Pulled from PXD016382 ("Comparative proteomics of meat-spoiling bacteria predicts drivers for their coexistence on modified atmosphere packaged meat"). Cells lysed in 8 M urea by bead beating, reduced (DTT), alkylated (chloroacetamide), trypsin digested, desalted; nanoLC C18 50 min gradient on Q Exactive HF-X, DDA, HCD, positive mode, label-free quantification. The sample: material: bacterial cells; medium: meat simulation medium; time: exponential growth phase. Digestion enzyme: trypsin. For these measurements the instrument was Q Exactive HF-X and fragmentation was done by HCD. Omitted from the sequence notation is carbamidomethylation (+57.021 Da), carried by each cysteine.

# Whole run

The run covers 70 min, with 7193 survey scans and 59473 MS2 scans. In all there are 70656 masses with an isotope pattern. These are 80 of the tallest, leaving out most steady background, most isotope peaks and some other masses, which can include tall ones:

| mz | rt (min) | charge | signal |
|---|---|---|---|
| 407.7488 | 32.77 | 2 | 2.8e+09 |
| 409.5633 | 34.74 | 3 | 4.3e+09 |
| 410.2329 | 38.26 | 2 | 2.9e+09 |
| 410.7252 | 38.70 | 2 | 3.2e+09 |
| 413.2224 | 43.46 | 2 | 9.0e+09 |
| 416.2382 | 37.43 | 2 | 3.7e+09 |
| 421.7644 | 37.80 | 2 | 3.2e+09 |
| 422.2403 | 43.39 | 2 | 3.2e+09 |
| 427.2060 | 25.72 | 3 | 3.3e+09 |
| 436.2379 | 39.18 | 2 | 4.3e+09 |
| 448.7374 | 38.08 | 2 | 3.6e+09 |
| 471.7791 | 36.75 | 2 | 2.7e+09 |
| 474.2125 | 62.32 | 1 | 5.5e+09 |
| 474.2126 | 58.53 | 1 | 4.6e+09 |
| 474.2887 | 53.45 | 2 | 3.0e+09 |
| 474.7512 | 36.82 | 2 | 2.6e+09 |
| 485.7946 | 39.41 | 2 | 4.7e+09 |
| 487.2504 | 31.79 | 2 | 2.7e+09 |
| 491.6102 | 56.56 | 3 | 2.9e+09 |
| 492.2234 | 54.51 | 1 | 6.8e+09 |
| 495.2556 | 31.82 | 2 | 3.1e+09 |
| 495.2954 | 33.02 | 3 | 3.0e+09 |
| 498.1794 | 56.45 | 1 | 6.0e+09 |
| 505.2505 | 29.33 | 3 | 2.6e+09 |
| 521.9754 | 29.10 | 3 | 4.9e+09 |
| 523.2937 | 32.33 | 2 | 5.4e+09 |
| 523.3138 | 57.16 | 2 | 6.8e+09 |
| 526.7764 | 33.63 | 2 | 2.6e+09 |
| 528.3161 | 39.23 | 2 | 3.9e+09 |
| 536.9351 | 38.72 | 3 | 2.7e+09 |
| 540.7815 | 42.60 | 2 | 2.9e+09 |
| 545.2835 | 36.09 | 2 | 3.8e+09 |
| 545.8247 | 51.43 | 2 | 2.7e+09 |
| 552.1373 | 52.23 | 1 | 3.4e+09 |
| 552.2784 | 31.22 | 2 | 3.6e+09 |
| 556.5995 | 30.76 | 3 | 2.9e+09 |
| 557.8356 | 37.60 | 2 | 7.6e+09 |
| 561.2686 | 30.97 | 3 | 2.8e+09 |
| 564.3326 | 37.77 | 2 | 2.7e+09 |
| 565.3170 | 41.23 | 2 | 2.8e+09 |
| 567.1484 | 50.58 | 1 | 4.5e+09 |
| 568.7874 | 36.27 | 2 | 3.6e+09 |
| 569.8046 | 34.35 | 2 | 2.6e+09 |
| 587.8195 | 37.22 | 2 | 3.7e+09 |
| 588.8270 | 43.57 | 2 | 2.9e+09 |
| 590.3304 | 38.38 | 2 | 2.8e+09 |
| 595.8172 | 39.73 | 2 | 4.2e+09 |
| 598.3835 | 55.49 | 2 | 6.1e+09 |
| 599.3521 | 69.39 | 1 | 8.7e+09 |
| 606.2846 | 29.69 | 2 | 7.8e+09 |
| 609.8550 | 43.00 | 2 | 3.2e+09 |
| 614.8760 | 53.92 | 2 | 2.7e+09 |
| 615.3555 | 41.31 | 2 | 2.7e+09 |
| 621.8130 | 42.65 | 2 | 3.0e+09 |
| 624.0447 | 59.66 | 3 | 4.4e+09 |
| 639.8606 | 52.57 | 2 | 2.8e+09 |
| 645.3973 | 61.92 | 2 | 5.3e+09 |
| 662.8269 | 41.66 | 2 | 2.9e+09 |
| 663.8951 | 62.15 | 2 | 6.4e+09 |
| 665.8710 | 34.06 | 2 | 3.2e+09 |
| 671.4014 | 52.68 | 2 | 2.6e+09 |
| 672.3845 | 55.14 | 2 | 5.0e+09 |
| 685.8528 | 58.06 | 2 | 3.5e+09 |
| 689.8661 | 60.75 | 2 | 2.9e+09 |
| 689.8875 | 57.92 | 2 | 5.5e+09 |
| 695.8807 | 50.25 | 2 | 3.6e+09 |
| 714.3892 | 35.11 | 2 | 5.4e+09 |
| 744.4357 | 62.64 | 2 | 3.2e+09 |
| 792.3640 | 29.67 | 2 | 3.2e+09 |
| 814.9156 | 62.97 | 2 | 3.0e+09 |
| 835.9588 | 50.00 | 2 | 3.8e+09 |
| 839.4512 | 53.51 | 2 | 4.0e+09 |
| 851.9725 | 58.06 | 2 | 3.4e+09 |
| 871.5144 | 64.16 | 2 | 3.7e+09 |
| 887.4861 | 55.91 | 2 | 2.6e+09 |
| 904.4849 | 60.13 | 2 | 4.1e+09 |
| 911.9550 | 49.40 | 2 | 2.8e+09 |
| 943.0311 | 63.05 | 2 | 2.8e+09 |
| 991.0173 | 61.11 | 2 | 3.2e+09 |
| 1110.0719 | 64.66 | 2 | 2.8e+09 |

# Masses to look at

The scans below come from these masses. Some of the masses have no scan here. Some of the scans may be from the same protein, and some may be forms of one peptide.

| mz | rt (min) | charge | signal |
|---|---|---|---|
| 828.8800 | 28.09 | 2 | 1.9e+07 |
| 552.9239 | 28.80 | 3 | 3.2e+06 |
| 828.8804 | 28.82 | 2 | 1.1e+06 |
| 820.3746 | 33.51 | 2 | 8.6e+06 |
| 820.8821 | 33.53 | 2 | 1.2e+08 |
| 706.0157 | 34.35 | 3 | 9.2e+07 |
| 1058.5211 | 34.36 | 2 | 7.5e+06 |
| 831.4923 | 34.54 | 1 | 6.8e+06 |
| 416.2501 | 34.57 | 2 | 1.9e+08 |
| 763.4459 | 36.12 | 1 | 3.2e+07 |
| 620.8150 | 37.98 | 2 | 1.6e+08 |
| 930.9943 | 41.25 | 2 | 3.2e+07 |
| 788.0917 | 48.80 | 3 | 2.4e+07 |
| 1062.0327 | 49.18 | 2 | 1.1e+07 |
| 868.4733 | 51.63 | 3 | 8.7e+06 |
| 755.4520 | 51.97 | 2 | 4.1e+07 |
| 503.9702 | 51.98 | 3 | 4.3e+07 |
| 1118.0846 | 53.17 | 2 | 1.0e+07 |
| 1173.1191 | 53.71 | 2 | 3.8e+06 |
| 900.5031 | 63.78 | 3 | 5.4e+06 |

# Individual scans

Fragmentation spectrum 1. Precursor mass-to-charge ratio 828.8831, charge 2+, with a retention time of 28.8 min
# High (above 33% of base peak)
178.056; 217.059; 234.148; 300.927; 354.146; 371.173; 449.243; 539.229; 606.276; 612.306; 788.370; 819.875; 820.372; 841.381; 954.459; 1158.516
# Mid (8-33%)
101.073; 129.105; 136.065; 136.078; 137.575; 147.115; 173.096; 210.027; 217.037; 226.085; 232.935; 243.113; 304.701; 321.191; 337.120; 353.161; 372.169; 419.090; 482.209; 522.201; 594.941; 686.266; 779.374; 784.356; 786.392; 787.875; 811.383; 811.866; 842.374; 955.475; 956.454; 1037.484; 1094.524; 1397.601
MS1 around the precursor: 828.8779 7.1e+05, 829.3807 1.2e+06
Identified fragments: {"a1": 101.073, "y1-H2O": 129.105, "Imm-Y": 136.078, "y1": 147.115, "b2-NH3": 226.085, "y2": 234.148, "b2": 243.113, "b3-H2O": 353.161, "b3-NH3": 354.146, "b3": 371.173, "y4": 449.243, "b4-NH3": 482.209, "b5-NH3": 539.229, "y5": 612.306, "b6-NH3": 686.266, "y7": 784.356, "precursor-H2O++": 819.875, "precursor-NH3++": 820.372, "y8": 841.381, "y9": 954.459, "y11-CH4SO": 1094.524, "y11": 1158.516}
Candidate: QNQQGM[Oxidation]LGGDYSQSK
Assignment confidence: 0.99

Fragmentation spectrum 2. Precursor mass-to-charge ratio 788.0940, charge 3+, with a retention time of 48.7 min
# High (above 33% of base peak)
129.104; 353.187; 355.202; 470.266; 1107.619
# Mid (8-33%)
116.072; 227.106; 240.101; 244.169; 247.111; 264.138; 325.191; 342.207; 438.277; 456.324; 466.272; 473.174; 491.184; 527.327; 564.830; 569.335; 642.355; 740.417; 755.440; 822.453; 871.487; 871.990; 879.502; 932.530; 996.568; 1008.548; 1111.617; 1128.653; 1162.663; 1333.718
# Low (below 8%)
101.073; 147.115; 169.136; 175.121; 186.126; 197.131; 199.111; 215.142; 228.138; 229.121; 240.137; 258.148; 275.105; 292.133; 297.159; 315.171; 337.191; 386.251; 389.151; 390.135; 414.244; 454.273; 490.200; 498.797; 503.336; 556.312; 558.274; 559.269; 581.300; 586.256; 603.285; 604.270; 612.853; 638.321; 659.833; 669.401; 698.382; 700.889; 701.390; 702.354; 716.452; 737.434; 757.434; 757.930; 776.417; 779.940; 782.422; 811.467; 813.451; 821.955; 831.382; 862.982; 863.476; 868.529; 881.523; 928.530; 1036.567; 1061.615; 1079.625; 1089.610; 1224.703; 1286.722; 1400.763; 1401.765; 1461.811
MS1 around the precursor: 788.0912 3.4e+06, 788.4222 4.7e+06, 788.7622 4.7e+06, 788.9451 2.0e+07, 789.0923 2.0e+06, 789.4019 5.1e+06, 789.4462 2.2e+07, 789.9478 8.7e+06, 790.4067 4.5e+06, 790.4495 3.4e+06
Identified fragments: {"a1": 101.073, "y1-H2O": 129.104, "y1": 147.115, "a2": 264.138, "b2-NH3": 275.105, "b2": 292.133, "b3-H2O": 389.151, "b3-NH3": 390.135, "b4-H2O": 490.200, "b4-NH3": 491.184, "y4": 503.336, "y10-NH3++": 556.312, "y10++": 564.830, "b5-H2O": 603.285, "b5-NH3": 604.270, "y13++": 700.889, "y13++ isotope": 701.390, "b6-H2O": 702.354, "y6": 716.452, "y14++": 757.434, "y14++ isotope": 757.930, "precursor-NH3+++": 782.422, "y15++": 821.955, "y15++ isotope": 822.453, "y16-NH3++": 862.982, "y16-NH3++ isotope": 863.476, "y16++": 871.487, "y16++ isotope": 871.990, "y8": 932.530, "y10-NH3": 1111.617, "y10": 1128.653, "y12": 1286.722, "y13": 1400.763, "y13 isotope": 1401.765}
Candidate: QYDTIVEINGTPVTDNVSLRK
Assignment confidence: 0.99
Probably co-isolated: VTNVTGGYSQIPVLK, 2+, precursor 788.45. Ions: b3 315.171, y4 456.324, y10 1061.615, y11 1162.663

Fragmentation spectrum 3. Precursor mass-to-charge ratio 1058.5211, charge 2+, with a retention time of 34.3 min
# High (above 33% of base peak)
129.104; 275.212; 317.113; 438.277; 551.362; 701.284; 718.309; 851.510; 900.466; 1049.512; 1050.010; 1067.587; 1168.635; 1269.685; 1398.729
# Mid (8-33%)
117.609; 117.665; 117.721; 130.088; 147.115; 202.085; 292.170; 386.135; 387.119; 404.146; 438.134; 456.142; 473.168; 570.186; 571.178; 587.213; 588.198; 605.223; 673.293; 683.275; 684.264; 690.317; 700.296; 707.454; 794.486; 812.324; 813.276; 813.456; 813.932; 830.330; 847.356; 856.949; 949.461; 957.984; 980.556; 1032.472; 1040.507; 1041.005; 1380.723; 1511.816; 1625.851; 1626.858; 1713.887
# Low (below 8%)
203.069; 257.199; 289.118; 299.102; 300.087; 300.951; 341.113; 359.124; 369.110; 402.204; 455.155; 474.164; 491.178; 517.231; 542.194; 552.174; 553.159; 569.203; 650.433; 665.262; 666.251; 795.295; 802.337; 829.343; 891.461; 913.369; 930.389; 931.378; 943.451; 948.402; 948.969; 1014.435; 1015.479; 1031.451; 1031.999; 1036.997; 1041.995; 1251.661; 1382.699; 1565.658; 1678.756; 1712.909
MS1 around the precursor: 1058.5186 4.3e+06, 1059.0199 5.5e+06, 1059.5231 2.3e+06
Identified fragments: {"y1-H2O": 129.104, "y1-NH3": 130.088, "y1": 147.115, "b2": 202.085, "int. DS": 203.069, "y2-H2O": 257.199, "y2": 275.212, "a3": 289.118, "int. YK": 292.170, "b3-H2O": 299.102, "b3-NH3": 300.087, "b3": 317.113, "b4-H2O": 386.135, "b4-NH3": 387.119, "int. SSNL": 402.204, "b4": 404.146, "y3": 438.277, "b5-H2O": 473.168, "b5": 491.178, "y4": 551.362, "b6-H2O": 587.213, "b6-NH3": 588.198, "b6": 605.223, "y5": 650.433, "a7": 690.317, "b7-H2O": 700.296, "b7-NH3": 701.284, "y6": 707.454, "b7": 718.309, "y7": 794.486, "b8-H2O": 829.343, "b8-NH3": 830.330, "b8": 847.356, "y8": 851.510, "y16++": 856.949, "y17-H2O++": 891.461, "y17++": 900.466, "b9-H2O": 930.389, "b9-NH3": 931.378, "b9": 948.402, "y18-H2O++": 948.969, "y18-NH3++": 949.461, "y18++": 957.984, "y9": 980.556, "precursor-H2O++": 1049.512, "precursor-NH3++": 1050.010, "y10": 1067.587, "y11": 1168.635, "y12": 1269.685, "y13-H2O": 1380.723, "y13": 1398.729, "y14": 1511.816, "y15": 1625.851, "y15 isotope": 1626.858, "b17": 1678.756}
Candidate: SNDSSNLETTSEGSGVIYKK
Assignment confidence: 0.99

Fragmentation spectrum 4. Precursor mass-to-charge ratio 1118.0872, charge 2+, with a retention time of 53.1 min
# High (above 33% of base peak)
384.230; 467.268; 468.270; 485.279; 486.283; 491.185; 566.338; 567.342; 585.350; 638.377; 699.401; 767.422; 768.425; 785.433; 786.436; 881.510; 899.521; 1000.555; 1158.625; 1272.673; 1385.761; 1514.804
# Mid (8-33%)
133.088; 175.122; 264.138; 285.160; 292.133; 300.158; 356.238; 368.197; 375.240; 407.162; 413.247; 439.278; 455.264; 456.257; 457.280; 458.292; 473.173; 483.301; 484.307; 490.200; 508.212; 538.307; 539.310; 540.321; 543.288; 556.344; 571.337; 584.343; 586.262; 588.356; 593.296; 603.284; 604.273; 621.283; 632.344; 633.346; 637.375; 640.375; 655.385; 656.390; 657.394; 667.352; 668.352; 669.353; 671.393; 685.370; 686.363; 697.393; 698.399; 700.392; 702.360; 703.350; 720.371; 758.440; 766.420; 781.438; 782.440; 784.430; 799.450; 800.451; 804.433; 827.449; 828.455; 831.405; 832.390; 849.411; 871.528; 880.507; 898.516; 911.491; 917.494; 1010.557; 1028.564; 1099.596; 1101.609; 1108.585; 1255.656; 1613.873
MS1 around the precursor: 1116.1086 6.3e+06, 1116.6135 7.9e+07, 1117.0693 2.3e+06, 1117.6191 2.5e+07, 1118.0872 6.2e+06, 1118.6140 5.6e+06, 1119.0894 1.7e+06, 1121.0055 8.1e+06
Identified fragments: {"y1": 175.122, "a2": 264.138, "int. ING": 285.160, "b2": 292.133, "y3": 375.240, "b3": 407.162, "y4-NH3": 457.280, "b4-H2O": 490.200, "b4-NH3": 491.185, "b4": 508.212, "y5": 588.356, "b5-H2O": 603.284, "b5-NH3": 604.273, "y6-H2O": 685.370, "y6-NH3": 686.363, "b6-H2O": 702.360, "b6": 720.371, "y7": 804.433, "b7-H2O": 831.405, "b7-NH3": 832.390, "b7": 849.411, "y9": 1000.555, "y10": 1101.609, "precursor-H2O++": 1108.585, "y11": 1158.625, "y12-NH3": 1255.656, "y12": 1272.673, "y13": 1385.761, "y14": 1514.804, "y15": 1613.873}
Candidate: QYDTIVEINGTPVTDNVSLR picked at isotope +1
Assignment confidence: 0.99

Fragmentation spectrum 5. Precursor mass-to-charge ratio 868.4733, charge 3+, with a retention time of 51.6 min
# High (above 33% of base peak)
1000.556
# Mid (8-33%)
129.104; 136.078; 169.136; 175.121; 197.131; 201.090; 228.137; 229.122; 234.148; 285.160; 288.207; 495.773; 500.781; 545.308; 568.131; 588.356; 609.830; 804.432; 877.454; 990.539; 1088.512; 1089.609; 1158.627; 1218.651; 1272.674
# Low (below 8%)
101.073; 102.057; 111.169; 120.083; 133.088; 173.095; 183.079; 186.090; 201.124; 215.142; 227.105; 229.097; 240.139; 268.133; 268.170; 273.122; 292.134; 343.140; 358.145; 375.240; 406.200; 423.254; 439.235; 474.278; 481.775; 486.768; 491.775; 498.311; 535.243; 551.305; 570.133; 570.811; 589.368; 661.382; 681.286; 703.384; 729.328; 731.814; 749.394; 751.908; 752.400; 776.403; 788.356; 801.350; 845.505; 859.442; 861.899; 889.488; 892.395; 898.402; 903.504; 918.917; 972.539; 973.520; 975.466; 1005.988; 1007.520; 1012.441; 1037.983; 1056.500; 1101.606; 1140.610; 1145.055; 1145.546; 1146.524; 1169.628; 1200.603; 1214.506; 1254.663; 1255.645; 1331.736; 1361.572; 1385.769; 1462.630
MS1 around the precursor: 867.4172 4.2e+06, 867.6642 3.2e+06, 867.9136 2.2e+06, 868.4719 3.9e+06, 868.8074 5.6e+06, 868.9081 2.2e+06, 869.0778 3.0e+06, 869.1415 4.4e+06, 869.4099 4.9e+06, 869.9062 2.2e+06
Identified fragments: {"a2": 101.073, "Imm-E": 102.057, "Imm-Y": 136.078, "int. PV-CO": 169.136, "y1": 175.121, "int. PV": 197.131, "int. VT": 201.124, "int. TI": 215.142, "int. IN": 228.137, "int. VE": 229.122, "int. NGT": 273.122, "int. ING": 285.160, "y2": 288.207, "int. QY": 292.134, "y3": 375.240, "b8++": 439.235, "b9-H2O++": 486.768, "y9-H2O++": 491.775, "b9++": 495.773, "b5": 498.311, "y9++": 500.781, "b10++": 545.308, "y10++": 551.305, "y11-H2O++": 570.811, "y5": 588.356, "b11++": 609.830, "b6": 661.382, "y6": 703.384, "y14-NH3++": 749.394, "b14++": 751.908, "b7": 776.403, "y7": 804.432, "b8-H2O": 859.442, "b8": 877.454, "y8": 903.504, "b9-NH3": 973.520, "b9": 990.539, "y9": 1000.556, "b10": 1089.609, "y10": 1101.606, "y11-H2O": 1140.610, "y11": 1158.627, "b11": 1218.651, "y12-H2O": 1254.663, "y12-NH3": 1255.645, "y12": 1272.674, "b12": 1331.736, "y13": 1385.769}
Candidate: AGLKQYDTIVEINGTPVTDNVSLR
Assignment confidence: 0.99

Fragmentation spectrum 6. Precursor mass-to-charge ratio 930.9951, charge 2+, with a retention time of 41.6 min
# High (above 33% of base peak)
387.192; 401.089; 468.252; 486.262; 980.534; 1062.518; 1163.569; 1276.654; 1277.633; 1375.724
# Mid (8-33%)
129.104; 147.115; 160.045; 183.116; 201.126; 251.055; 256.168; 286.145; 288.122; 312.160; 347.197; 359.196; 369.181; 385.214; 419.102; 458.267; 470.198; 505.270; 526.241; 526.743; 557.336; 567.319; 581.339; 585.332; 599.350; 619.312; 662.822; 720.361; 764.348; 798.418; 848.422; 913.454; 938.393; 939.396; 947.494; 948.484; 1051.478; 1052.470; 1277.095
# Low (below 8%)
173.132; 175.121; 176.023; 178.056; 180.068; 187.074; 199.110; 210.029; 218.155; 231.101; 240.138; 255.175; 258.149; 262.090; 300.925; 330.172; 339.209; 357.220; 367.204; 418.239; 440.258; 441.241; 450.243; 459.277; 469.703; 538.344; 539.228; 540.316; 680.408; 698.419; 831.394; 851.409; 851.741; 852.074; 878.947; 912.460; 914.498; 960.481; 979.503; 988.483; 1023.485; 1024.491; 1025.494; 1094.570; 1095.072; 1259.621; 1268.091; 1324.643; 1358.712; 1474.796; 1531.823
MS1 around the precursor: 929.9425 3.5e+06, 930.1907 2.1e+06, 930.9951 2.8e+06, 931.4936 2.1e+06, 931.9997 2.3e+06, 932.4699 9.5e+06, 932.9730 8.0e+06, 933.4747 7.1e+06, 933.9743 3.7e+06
Identified fragments: {"y1-H2O": 129.104, "y1": 147.115, "a2": 173.132, "b2-H2O": 183.116, "int. EG": 187.074, "b2": 201.126, "int. TE": 231.101, "int. GVV": 256.168, "y2-H2O": 258.149, "int. EGV": 286.145, "int. TEG": 288.122, "b3-H2O": 312.160, "b3": 330.172, "y3": 347.197, "a4": 359.196, "b4-H2O": 369.181, "int. EGVV": 385.214, "b4": 387.192, "y4": 418.239, "a5": 458.267, "b5-H2O": 468.252, "b5": 486.262, "y5": 505.270, "a6": 557.336, "b6-H2O": 567.319, "b6": 585.332, "y6": 619.312, "b7-H2O": 680.408, "b7": 698.419, "y7": 720.361, "y8-NH3": 831.394, "y8": 848.422, "b9": 914.498, "y9": 947.494, "y10": 1062.518, "y11": 1163.569, "y12-NH3": 1259.621, "y12": 1276.654, "y13": 1375.724, "y14": 1474.796, "y15": 1531.823}
Candidate: VTEGVVITDVQTNSAAEK
Assignment confidence: 0.99

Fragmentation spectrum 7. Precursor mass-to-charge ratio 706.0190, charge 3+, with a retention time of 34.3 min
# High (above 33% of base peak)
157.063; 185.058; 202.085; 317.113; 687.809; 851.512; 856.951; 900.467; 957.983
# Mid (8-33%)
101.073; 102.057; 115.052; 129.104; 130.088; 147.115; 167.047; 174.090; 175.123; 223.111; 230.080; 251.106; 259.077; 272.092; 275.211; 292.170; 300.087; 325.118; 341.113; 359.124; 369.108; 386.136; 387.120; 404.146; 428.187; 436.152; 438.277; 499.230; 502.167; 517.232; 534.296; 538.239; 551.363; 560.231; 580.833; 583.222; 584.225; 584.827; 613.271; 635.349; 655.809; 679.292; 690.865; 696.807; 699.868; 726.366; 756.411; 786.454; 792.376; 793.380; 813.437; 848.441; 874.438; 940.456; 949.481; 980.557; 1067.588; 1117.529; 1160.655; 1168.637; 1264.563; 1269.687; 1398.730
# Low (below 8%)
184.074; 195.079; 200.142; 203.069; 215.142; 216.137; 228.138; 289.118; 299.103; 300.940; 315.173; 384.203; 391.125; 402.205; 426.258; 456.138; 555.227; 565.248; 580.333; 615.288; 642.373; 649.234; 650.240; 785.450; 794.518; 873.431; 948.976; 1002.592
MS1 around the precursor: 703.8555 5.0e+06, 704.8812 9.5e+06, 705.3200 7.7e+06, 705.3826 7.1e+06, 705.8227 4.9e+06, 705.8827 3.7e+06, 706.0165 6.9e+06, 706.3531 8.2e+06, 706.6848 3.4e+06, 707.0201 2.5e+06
Same neutral mass as scan 3, in a different charge state and at about the same time. The peaks in common include that scan's y9, y10, y11, y12, y13, y16++, y17++ and y18++.
Identified fragments: {"Imm-E": 102.057, "y1-H2O": 129.104, "y1-NH3": 130.088, "y1": 147.115, "a2": 174.090, "b2-H2O": 184.074, "b2-NH3": 185.058, "int. NL-CO": 200.142, "b2": 202.085, "int. DS": 203.069, "int. NL": 228.138, "int. ND": 230.080, "y2": 275.211, "a3": 289.118, "int. YK": 292.170, "b3-H2O": 299.103, "b3-NH3": 300.087, "int. SNL": 315.173, "b3": 317.113, "b4-H2O": 386.136, "b4-NH3": 387.120, "int. SSNL": 402.205, "b4": 404.146, "y8++": 426.258, "y3": 438.277, "y10++": 534.296, "y4": 551.363, "y11++": 584.827, "y12++": 635.349, "y13-H2O++": 690.865, "y13++": 699.868, "y14++": 756.411, "y15++": 813.437, "y16-NH3++": 848.441, "y8": 851.512, "y16++": 856.951, "y17++": 900.467, "y18-H2O++": 948.976, "y18-H2O++ isotope": 949.481, "y18++": 957.983, "y9": 980.557, "y10": 1067.588, "y11": 1168.637, "y12": 1269.687, "y13": 1398.730}
Candidate: SNDSSNLETTSEGSGVIYKK
Assignment confidence: 0.99

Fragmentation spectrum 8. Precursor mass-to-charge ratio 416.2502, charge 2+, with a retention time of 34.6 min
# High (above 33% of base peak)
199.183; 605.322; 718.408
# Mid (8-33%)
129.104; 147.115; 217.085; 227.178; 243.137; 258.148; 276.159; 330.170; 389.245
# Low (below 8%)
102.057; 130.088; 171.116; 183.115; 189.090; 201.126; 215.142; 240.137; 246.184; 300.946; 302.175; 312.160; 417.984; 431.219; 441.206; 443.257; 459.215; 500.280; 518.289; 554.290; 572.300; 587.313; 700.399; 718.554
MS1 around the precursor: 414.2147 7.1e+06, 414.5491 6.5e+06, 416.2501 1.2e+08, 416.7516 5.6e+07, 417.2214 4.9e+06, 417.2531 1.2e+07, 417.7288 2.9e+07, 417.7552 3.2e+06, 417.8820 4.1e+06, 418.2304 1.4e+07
Identified fragments: {"Imm-E": 102.057, "y1-H2O": 129.104, "y1-NH3": 130.088, "y1": 147.115, "int. IS-H2O": 183.115, "int. SE-CO": 189.090, "a2": 199.183, "int. IS": 201.126, "int. EL-CO": 215.142, "int. SE": 217.085, "b2": 227.178, "int. EL": 243.137, "y2-H2O": 258.148, "y2": 276.159, "int. ISE-H2O": 312.160, "int. ISE": 330.170, "y3": 389.245, "b4": 443.257, "int. SELE": 459.215, "y4-H2O": 500.280, "y4": 518.289, "y5-H2O": 587.313, "y5": 605.322, "y6-H2O": 700.399, "y6": 718.408}
Candidate: IISELEK
Assignment confidence: 0.98

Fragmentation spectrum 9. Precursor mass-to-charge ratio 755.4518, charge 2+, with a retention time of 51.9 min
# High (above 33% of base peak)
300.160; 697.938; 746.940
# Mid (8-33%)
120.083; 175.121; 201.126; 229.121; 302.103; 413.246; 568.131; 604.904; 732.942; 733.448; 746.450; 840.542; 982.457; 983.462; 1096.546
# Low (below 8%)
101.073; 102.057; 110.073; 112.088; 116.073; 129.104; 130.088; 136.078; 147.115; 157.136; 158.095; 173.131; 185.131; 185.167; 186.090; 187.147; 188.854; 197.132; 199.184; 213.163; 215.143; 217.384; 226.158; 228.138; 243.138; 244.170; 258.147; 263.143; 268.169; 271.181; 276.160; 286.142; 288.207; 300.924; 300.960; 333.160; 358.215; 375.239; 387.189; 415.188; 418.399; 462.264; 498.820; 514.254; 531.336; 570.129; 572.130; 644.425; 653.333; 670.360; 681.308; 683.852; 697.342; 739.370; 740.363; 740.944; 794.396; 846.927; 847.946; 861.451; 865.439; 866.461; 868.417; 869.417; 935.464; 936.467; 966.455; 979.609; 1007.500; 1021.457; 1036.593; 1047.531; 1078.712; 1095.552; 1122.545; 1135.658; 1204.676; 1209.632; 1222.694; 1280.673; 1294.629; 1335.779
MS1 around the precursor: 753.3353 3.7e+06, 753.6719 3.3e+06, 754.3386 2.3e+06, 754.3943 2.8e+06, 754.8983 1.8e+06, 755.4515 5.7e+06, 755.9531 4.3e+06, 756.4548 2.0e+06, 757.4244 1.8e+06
Identified fragments: {"Imm-E": 102.057, "Imm-R-NH3": 112.088, "y1-NH3": 158.095, "int. SL-CO": 173.131, "y1": 175.121, "int. IV-CO": 185.167, "int. PV": 197.132, "int. SL": 201.126, "int. IV": 213.163, "int. EI-CO": 215.143, "int. EI": 243.138, "y2-NH3": 271.181, "y2": 288.207, "int. GEI": 300.160, "b3": 302.103, "y3-NH3": 358.215, "y3": 375.239, "a4": 387.189, "b4": 415.188, "y9++": 498.820, "b5": 514.254, "y5": 531.336, "y11++": 604.904, "b6-NH3": 653.333, "b6": 670.360, "y13++": 697.938, "precursor-H2O++": 746.450, "precursor-NH3++": 746.940, "y8": 840.542, "y9-NH3": 979.609, "b10": 1036.593, "b11": 1135.658, "b12-H2O": 1204.676, "b12": 1222.694, "b13": 1335.779}
Candidate: N[Deamidated]GEIVRPVLGVSLR
Assignment confidence: 0.99

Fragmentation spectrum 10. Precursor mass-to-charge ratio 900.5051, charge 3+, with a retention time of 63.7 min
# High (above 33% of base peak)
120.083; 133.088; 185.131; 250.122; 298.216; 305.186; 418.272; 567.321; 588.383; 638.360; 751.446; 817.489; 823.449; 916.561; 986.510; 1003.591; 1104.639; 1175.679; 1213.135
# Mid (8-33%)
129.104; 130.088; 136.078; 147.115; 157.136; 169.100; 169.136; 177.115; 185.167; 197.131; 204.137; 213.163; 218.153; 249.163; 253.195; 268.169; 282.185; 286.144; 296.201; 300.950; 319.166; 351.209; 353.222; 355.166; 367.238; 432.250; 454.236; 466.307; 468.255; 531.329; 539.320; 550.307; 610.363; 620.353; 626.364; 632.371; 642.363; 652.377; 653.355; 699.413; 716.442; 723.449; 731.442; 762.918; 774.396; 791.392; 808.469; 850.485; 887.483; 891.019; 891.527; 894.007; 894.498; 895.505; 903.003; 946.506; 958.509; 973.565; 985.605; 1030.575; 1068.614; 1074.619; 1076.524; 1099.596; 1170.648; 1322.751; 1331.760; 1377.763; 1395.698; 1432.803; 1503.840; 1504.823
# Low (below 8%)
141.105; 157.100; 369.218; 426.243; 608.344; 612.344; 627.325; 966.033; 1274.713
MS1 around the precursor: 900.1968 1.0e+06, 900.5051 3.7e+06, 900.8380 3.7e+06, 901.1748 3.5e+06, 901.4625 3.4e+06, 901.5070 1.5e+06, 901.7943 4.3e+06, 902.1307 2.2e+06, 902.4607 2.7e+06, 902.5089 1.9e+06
Identified fragments: {"Imm-F": 120.083, "a2": 129.104, "y1-NH3": 130.088, "int. PA-CO": 141.105, "y1": 147.115, "b2": 157.100, "int. AI-CO": 157.136, "int. PA": 169.100, "int. AI": 185.131, "y2": 218.153, "int. PLG": 268.169, "int. PAI": 282.185, "b3": 286.144, "int. IAI": 298.216, "y3": 305.186, "int. PAIA": 353.222, "int. GEPA": 355.166, "int. PLGT": 369.218, "y4": 418.272, "a5": 426.243, "b5": 454.236, "int. PAIAI": 466.307, "b6": 567.321, "y6": 588.383, "a7": 610.363, "b7-H2O": 620.353, "b7": 638.360, "y7-NH3": 699.413, "y7": 716.442, "a8": 723.449, "b8": 751.446, "b9": 808.469, "y8": 817.489, "y18-H2O++": 894.007, "precursor-H2O+++": 894.498, "b10": 895.505, "y18++": 903.003, "y9": 916.561, "y20-H2O++": 966.033, "y10": 1003.591, "y11": 1104.639, "y12": 1175.679, "y13": 1322.751, "b15": 1377.763}
Candidate: VGEPAIAIGSPLGTNFATSVTQGIISAK
Assignment confidence: 0.99

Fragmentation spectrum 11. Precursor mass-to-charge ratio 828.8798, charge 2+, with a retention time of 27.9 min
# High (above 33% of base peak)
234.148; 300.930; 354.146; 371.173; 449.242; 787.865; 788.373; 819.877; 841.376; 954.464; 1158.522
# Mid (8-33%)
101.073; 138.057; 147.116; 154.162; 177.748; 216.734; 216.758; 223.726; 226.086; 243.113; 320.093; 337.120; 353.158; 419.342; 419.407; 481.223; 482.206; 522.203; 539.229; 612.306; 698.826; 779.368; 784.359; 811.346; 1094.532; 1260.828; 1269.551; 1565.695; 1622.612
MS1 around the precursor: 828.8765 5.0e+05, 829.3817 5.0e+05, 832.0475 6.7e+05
Same precursor as scan 1. Shared peaks include that scan's y1, y2, y4, y5, y7, y8, y9 and y11.
Identified fragments: {"a1": 101.073, "y1": 147.116, "b2-NH3": 226.086, "y2": 234.148, "b2": 243.113, "b3-H2O": 353.158, "b3-NH3": 354.146, "b3": 371.173, "y4": 449.242, "b4-H2O": 481.223, "b4-NH3": 482.206, "b5-NH3": 539.229, "y5": 612.306, "y13-H2O++": 698.826, "y7": 784.359, "precursor-H2O++": 819.877, "y8": 841.376, "y9": 954.464, "y11-CH4SO": 1094.532, "y11": 1158.522, "y12-NH3": 1269.551}
Candidate: QNQQGM[Oxidation]LGGDYSQSK
Assignment confidence: 0.99

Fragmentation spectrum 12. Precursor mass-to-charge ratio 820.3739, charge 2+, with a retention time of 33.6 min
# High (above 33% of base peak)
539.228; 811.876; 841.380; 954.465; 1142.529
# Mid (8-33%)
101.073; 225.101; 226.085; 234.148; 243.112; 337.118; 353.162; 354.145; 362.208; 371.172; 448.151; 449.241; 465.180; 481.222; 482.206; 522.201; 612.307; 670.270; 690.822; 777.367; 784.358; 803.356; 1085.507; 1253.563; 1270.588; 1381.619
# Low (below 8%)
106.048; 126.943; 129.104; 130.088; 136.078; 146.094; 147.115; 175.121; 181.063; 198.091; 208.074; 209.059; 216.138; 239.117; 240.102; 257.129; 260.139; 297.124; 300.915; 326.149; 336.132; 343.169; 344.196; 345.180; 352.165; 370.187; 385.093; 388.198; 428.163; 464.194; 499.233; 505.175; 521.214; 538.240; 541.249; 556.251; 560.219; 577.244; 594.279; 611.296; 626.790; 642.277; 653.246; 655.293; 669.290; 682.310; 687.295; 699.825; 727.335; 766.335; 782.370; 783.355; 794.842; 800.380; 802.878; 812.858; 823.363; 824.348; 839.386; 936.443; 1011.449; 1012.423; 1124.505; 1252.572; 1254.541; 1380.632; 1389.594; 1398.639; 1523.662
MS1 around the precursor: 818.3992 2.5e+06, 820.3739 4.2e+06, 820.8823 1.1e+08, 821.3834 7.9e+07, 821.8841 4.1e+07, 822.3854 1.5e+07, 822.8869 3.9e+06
Against scan 11, this peptide measures about 17.01 Da lighter. Shared peaks include scan 11's y1, y2, y4, y5, y7, y8 and y9.
Identified fragments: {"Imm-Q": 101.073, "y1-H2O": 129.104, "y1-NH3": 130.088, "Imm-Y": 136.078, "y1": 147.115, "a2": 198.091, "b2-H2O": 208.074, "b2-NH3": 209.059, "y2-H2O": 216.138, "b2": 226.085, "y2": 234.148, "int. NQ": 243.112, "int. QQ": 257.129, "a3": 326.149, "b3-H2O": 336.132, "b3-NH3": 337.118, "y3-H2O": 344.196, "y3-NH3": 345.180, "b3": 354.145, "y3": 362.208, "int. NQQ": 371.172, "y4": 449.241, "b4-H2O": 464.194, "b4-NH3": 465.180, "b4": 482.206, "b5-H2O": 521.214, "b5-NH3": 522.201, "b5": 539.228, "y5": 612.307, "y6": 727.335, "y7": 784.358, "y8-H2O": 823.363, "y8-NH3": 824.348, "y8": 841.380, "y9": 954.465}
Candidate: [Gln->pyro-Glu]-QNQQGM[Oxidation]LGGDYSQSK
Assignment confidence: 0.90

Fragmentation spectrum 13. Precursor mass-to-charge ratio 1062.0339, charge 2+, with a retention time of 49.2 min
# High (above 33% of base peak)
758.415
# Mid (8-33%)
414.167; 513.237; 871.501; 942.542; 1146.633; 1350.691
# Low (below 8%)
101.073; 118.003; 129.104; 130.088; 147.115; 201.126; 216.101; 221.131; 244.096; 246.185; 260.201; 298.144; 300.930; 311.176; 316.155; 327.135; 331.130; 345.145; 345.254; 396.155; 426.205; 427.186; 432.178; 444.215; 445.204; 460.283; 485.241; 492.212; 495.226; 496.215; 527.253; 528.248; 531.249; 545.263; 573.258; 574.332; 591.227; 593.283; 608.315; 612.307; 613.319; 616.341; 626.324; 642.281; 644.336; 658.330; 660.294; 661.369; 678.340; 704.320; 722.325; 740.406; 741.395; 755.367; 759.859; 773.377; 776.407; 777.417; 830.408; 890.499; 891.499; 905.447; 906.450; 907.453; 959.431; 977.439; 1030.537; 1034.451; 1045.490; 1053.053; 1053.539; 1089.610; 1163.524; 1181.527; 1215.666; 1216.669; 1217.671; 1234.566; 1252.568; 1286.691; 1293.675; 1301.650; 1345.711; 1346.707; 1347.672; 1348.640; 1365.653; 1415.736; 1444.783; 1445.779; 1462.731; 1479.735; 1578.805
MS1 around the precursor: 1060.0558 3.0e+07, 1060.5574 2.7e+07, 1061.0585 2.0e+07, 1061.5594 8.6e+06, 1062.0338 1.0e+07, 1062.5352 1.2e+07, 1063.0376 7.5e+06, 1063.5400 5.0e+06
Identified fragments: {"Imm-Q": 101.073, "y1-H2O": 129.104, "y1-NH3": 130.088, "y1": 147.115, "b2": 201.126, "int. SQ": 216.101, "int. QD": 244.096, "y2": 246.185, "int. DTV-H2O": 298.144, "b3-H2O": 311.176, "int. DTV": 316.155, "int. QDT-H2O": 327.135, "int. SQD": 331.130, "int. QDT": 345.145, "y3": 345.254, "int. PSND": 414.167, "b4-H2O": 426.205, "b4-NH3": 427.186, "int. SQDT": 432.178, "b4": 444.215, "y4": 460.283, "int. PSNDV": 513.237, "b5-H2O": 527.253, "b5": 545.263, "y5": 574.332, "int. PSNDVV": 612.307, "a6": 616.341, "b6-H2O": 626.324, "b6": 644.336, "y7-H2O": 740.406, "y7-NH3": 741.395, "b7-H2O": 755.367, "y7": 758.415, "b7": 773.377, "b8": 830.408, "y8": 871.501, "y9": 942.542, "b9-H2O": 959.431, "b9": 977.439, "b10": 1034.451, "y10": 1089.610, "y11": 1146.633, "b11-H2O": 1163.524, "b11": 1181.527, "b12-H2O": 1234.566, "b12": 1252.568, "y13-CH4SO": 1286.691, "y12": 1293.675, "b13-CH4SO": 1301.650, "y13": 1350.691, "b13": 1365.653, "y14-CH4SO": 1415.736, "y14": 1479.735, "y15": 1578.805}
Candidate: ISQDTVEGM[Oxidation]GFAIPSNDVVK
Assignment confidence: 0.99

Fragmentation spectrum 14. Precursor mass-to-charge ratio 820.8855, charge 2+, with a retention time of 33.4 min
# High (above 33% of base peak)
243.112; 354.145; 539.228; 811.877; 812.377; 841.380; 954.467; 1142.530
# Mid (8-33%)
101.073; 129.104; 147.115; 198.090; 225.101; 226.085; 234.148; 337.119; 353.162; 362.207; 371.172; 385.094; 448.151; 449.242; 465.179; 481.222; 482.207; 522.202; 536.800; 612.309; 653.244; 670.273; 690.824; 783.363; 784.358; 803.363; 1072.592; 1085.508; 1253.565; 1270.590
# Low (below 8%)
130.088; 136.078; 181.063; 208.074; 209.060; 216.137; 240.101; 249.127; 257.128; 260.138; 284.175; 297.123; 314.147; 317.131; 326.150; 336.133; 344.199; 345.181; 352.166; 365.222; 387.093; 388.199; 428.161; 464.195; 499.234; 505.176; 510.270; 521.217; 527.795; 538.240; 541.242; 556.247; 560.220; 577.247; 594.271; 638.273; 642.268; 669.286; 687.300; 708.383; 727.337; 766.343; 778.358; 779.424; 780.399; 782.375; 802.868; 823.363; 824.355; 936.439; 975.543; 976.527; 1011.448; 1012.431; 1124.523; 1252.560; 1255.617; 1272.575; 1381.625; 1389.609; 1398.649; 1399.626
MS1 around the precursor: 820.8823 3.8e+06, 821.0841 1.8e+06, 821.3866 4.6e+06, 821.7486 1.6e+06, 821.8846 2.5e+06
Compared with scan 11, the neutral mass is about 15.99 Da lighter. Recurring here: that scan's b3, y1, y2, y4, y5, y7, y8 and y9. Shifted by that mass: scan 11's y11 to 1142.530.
Identified fragments: {"a1": 101.073, "y1-H2O": 129.104, "y1-NH3": 130.088, "Imm-Y": 136.078, "y1": 147.115, "y2-H2O": 216.137, "b2-H2O": 225.101, "b2-NH3": 226.085, "y2": 234.148, "b2": 243.112, "int. QQ": 257.128, "int. QQG": 314.147, "int. QGM": 317.131, "y3-H2O": 344.199, "y3-NH3": 345.181, "b3-H2O": 353.162, "b3-NH3": 354.145, "y3": 362.207, "b3": 371.172, "y4": 449.242, "b4-H2O": 481.222, "b4-NH3": 482.207, "b4": 499.234, "b5-H2O": 538.240, "b5-NH3": 539.228, "y5": 612.309, "b6-H2O": 669.286, "b6-NH3": 670.273, "b6": 687.300, "y13-H2O++": 690.824, "y6": 727.337, "y7-H2O": 766.343, "b7-H2O": 782.375, "b7-NH3": 783.363, "y7": 784.358, "precursor-H2O++": 811.877, "precursor-H2O++ isotope": 812.377, "y8-H2O": 823.363, "y8-NH3": 824.355, "y8": 841.380, "y9": 954.467, "b10-H2O": 1011.448, "b10-NH3": 1012.431, "y10": 1085.508, "y11-H2O": 1124.523, "y11": 1142.530, "y12-NH3": 1253.565, "y12": 1270.590, "y13-NH3": 1381.625, "b13-H2O": 1389.609, "y13": 1398.649}
Candidate: QNQQGMLGGDYSQSK
Assignment confidence: 0.99

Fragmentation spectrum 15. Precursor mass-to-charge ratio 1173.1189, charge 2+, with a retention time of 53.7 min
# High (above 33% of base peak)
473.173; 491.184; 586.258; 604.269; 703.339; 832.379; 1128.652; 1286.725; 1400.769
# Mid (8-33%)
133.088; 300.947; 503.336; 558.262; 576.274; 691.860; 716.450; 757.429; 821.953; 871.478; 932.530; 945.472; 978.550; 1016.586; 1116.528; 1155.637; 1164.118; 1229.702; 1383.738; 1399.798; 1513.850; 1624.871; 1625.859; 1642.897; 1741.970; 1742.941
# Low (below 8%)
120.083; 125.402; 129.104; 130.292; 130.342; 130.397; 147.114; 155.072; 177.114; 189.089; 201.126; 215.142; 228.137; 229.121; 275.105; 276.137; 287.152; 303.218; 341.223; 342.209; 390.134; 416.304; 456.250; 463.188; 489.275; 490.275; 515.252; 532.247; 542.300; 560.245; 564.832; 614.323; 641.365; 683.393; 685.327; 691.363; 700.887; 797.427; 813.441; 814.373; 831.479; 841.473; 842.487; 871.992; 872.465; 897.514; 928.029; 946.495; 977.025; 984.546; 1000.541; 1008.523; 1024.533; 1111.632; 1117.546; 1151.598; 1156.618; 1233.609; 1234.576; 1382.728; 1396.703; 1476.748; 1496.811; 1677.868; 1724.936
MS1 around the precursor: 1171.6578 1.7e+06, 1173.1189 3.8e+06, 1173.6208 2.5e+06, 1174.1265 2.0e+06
Relative to scan 2, this peptide measures about 17.04 Da lighter. Shared peaks include that scan's y8, y10, y10++, y12, y13, y13++, y14++ and y15++.
Identified fragments: {"y1-H2O": 129.104, "y1": 147.114, "int. VT": 201.126, "int. TI": 215.142, "int. IN": 228.137, "int. VE": 229.121, "b2": 275.105, "y2": 303.218, "int. IVE": 342.209, "b3": 390.134, "y3": 416.304, "int. VEIN": 456.250, "a4": 463.188, "b4-H2O": 473.173, "b4": 491.184, "y4": 503.336, "y10++": 564.832, "a5": 576.274, "b5-H2O": 586.258, "b5": 604.269, "b6-H2O": 685.327, "y13++": 700.887, "b6": 703.339, "y6": 716.450, "y14++": 757.429, "y15-NH3++": 813.441, "b7-H2O": 814.373, "y15++": 821.953, "y7": 831.479, "b7": 832.379, "y17++": 928.029, "y8": 932.530, "b8": 945.472, "y18++": 978.550, "y10-NH3": 1111.632, "b10": 1116.528, "y10": 1128.652, "precursor-H2O++": 1164.118, "y11": 1229.702, "y12": 1286.725, "y13-NH3": 1383.738, "y13": 1400.769, "y14": 1513.850, "y15-NH3": 1625.859, "y15": 1642.897, "y16-NH3": 1724.936, "y16": 1741.970}
Candidate: [Gln->pyro-Glu]-QYDTIVEINGTPVTDNVSLRK
Assignment confidence: 0.99

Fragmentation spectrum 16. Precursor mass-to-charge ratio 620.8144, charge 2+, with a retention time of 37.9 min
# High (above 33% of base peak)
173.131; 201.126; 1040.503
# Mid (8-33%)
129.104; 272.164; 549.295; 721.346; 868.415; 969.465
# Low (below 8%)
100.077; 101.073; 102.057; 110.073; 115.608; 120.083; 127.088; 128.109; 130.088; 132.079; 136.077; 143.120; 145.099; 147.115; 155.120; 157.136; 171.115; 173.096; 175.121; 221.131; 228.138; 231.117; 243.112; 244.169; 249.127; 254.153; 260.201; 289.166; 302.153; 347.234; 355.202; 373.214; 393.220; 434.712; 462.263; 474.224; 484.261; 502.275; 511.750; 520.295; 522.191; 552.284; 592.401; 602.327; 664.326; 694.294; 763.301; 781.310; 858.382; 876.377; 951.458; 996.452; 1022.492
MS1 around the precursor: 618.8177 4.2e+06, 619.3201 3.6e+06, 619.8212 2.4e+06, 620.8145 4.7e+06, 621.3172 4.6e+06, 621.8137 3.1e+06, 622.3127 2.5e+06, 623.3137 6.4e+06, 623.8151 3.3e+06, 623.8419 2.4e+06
Identified fragments: {"Imm-F": 120.083, "y1-H2O": 129.104, "y1-NH3": 130.088, "int. VA-CO": 143.120, "int. AT-CO": 145.099, "y1": 147.115, "int. VA": 171.115, "int. AT": 173.096, "a2": 173.131, "b2": 201.126, "int. TF-CO": 221.131, "int. TF-H2O": 231.117, "a3": 244.169, "int. TF": 249.127, "b3-H2O": 254.153, "y2": 260.201, "b3": 272.164, "y3": 347.234, "b4-H2O": 355.202, "b4": 373.214, "y8++": 434.712, "y4": 462.263, "b5-H2O": 502.275, "y10-H2O++": 511.750, "y5": 549.295, "y6": 664.326, "y7": 721.346, "y8": 868.415, "y9-H2O": 951.458, "y9": 969.465, "y10-H2O": 1022.492, "y10": 1040.503}
Candidate: TVATFGDSDSIK
Assignment confidence: 0.99

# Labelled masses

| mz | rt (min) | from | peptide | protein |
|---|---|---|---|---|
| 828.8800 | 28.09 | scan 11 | QNQQGM[Oxidation]LGGDYSQSK | Serine protease (A0A2R8A4C0) |
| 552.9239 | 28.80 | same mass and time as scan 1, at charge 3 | QNQQGM[Oxidation]LGGDYSQSK | Serine protease (A0A2R8A4C0) |
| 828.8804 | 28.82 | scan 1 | QNQQGM[Oxidation]LGGDYSQSK | Serine protease (A0A2R8A4C0) |
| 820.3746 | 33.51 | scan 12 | [Gln->pyro-Glu]-QNQQGM[Oxidation]LGGDYSQSK | Serine protease (A0A2R8A4C0) |
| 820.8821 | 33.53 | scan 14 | QNQQGMLGGDYSQSK | Serine protease (A0A2R8A4C0) |
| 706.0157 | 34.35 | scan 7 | SNDSSNLETTSEGSGVIYKK | Serine protease (A0A2R8A4C0) |
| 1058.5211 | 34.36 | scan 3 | SNDSSNLETTSEGSGVIYKK | Serine protease (A0A2R8A4C0) |
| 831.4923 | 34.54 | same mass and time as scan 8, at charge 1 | IISELEK | Serine protease (A0A2R8A4C0) |
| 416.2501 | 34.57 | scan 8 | IISELEK | Serine protease (A0A2R8A4C0) |
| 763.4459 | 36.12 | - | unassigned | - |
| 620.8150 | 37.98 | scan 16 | TVATFGDSDSIK | Serine protease (A0A2R8A4C0) |
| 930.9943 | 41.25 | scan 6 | VTEGVVITDVQTNSAAEK | Serine protease (A0A2R8A4C0) |
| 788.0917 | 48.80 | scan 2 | QYDTIVEINGTPVTDNVSLRK | Serine protease (A0A2R8A4C0) |
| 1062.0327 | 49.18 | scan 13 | ISQDTVEGM[Oxidation]GFAIPSNDVVK | Serine protease (A0A2R8A4C0) |
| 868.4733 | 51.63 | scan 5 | AGLKQYDTIVEINGTPVTDNVSLR | Serine protease (A0A2R8A4C0) |
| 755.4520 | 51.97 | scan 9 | N[Deamidated]GEIVRPVLGVSLR | Serine protease (A0A2R8A4C0) |
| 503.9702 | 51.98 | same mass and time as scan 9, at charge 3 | N[Deamidated]GEIVRPVLGVSLR | Serine protease (A0A2R8A4C0) |
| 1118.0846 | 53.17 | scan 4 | QYDTIVEINGTPVTDNVSLR picked at isotope +1 | Serine protease (A0A2R8A4C0) |
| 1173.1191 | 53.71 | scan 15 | [Gln->pyro-Glu]-QYDTIVEINGTPVTDNVSLRK | Serine protease (A0A2R8A4C0) |
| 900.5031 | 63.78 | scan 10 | VGEPAIAIGSPLGTNFATSVTQGIISAK | Serine protease (A0A2R8A4C0) |

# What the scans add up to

- Scans 1, 2, 3, 4, 5, 6, 7, 8, 9, 10, 11, 12, 13, 14, 15 and 16: 11 peptides of Serine protease (CKN69_02795, A0A2R8A4C0). These scans cover residues 162-196, 251-290, 341-381 and 401-443 of its 477 residues.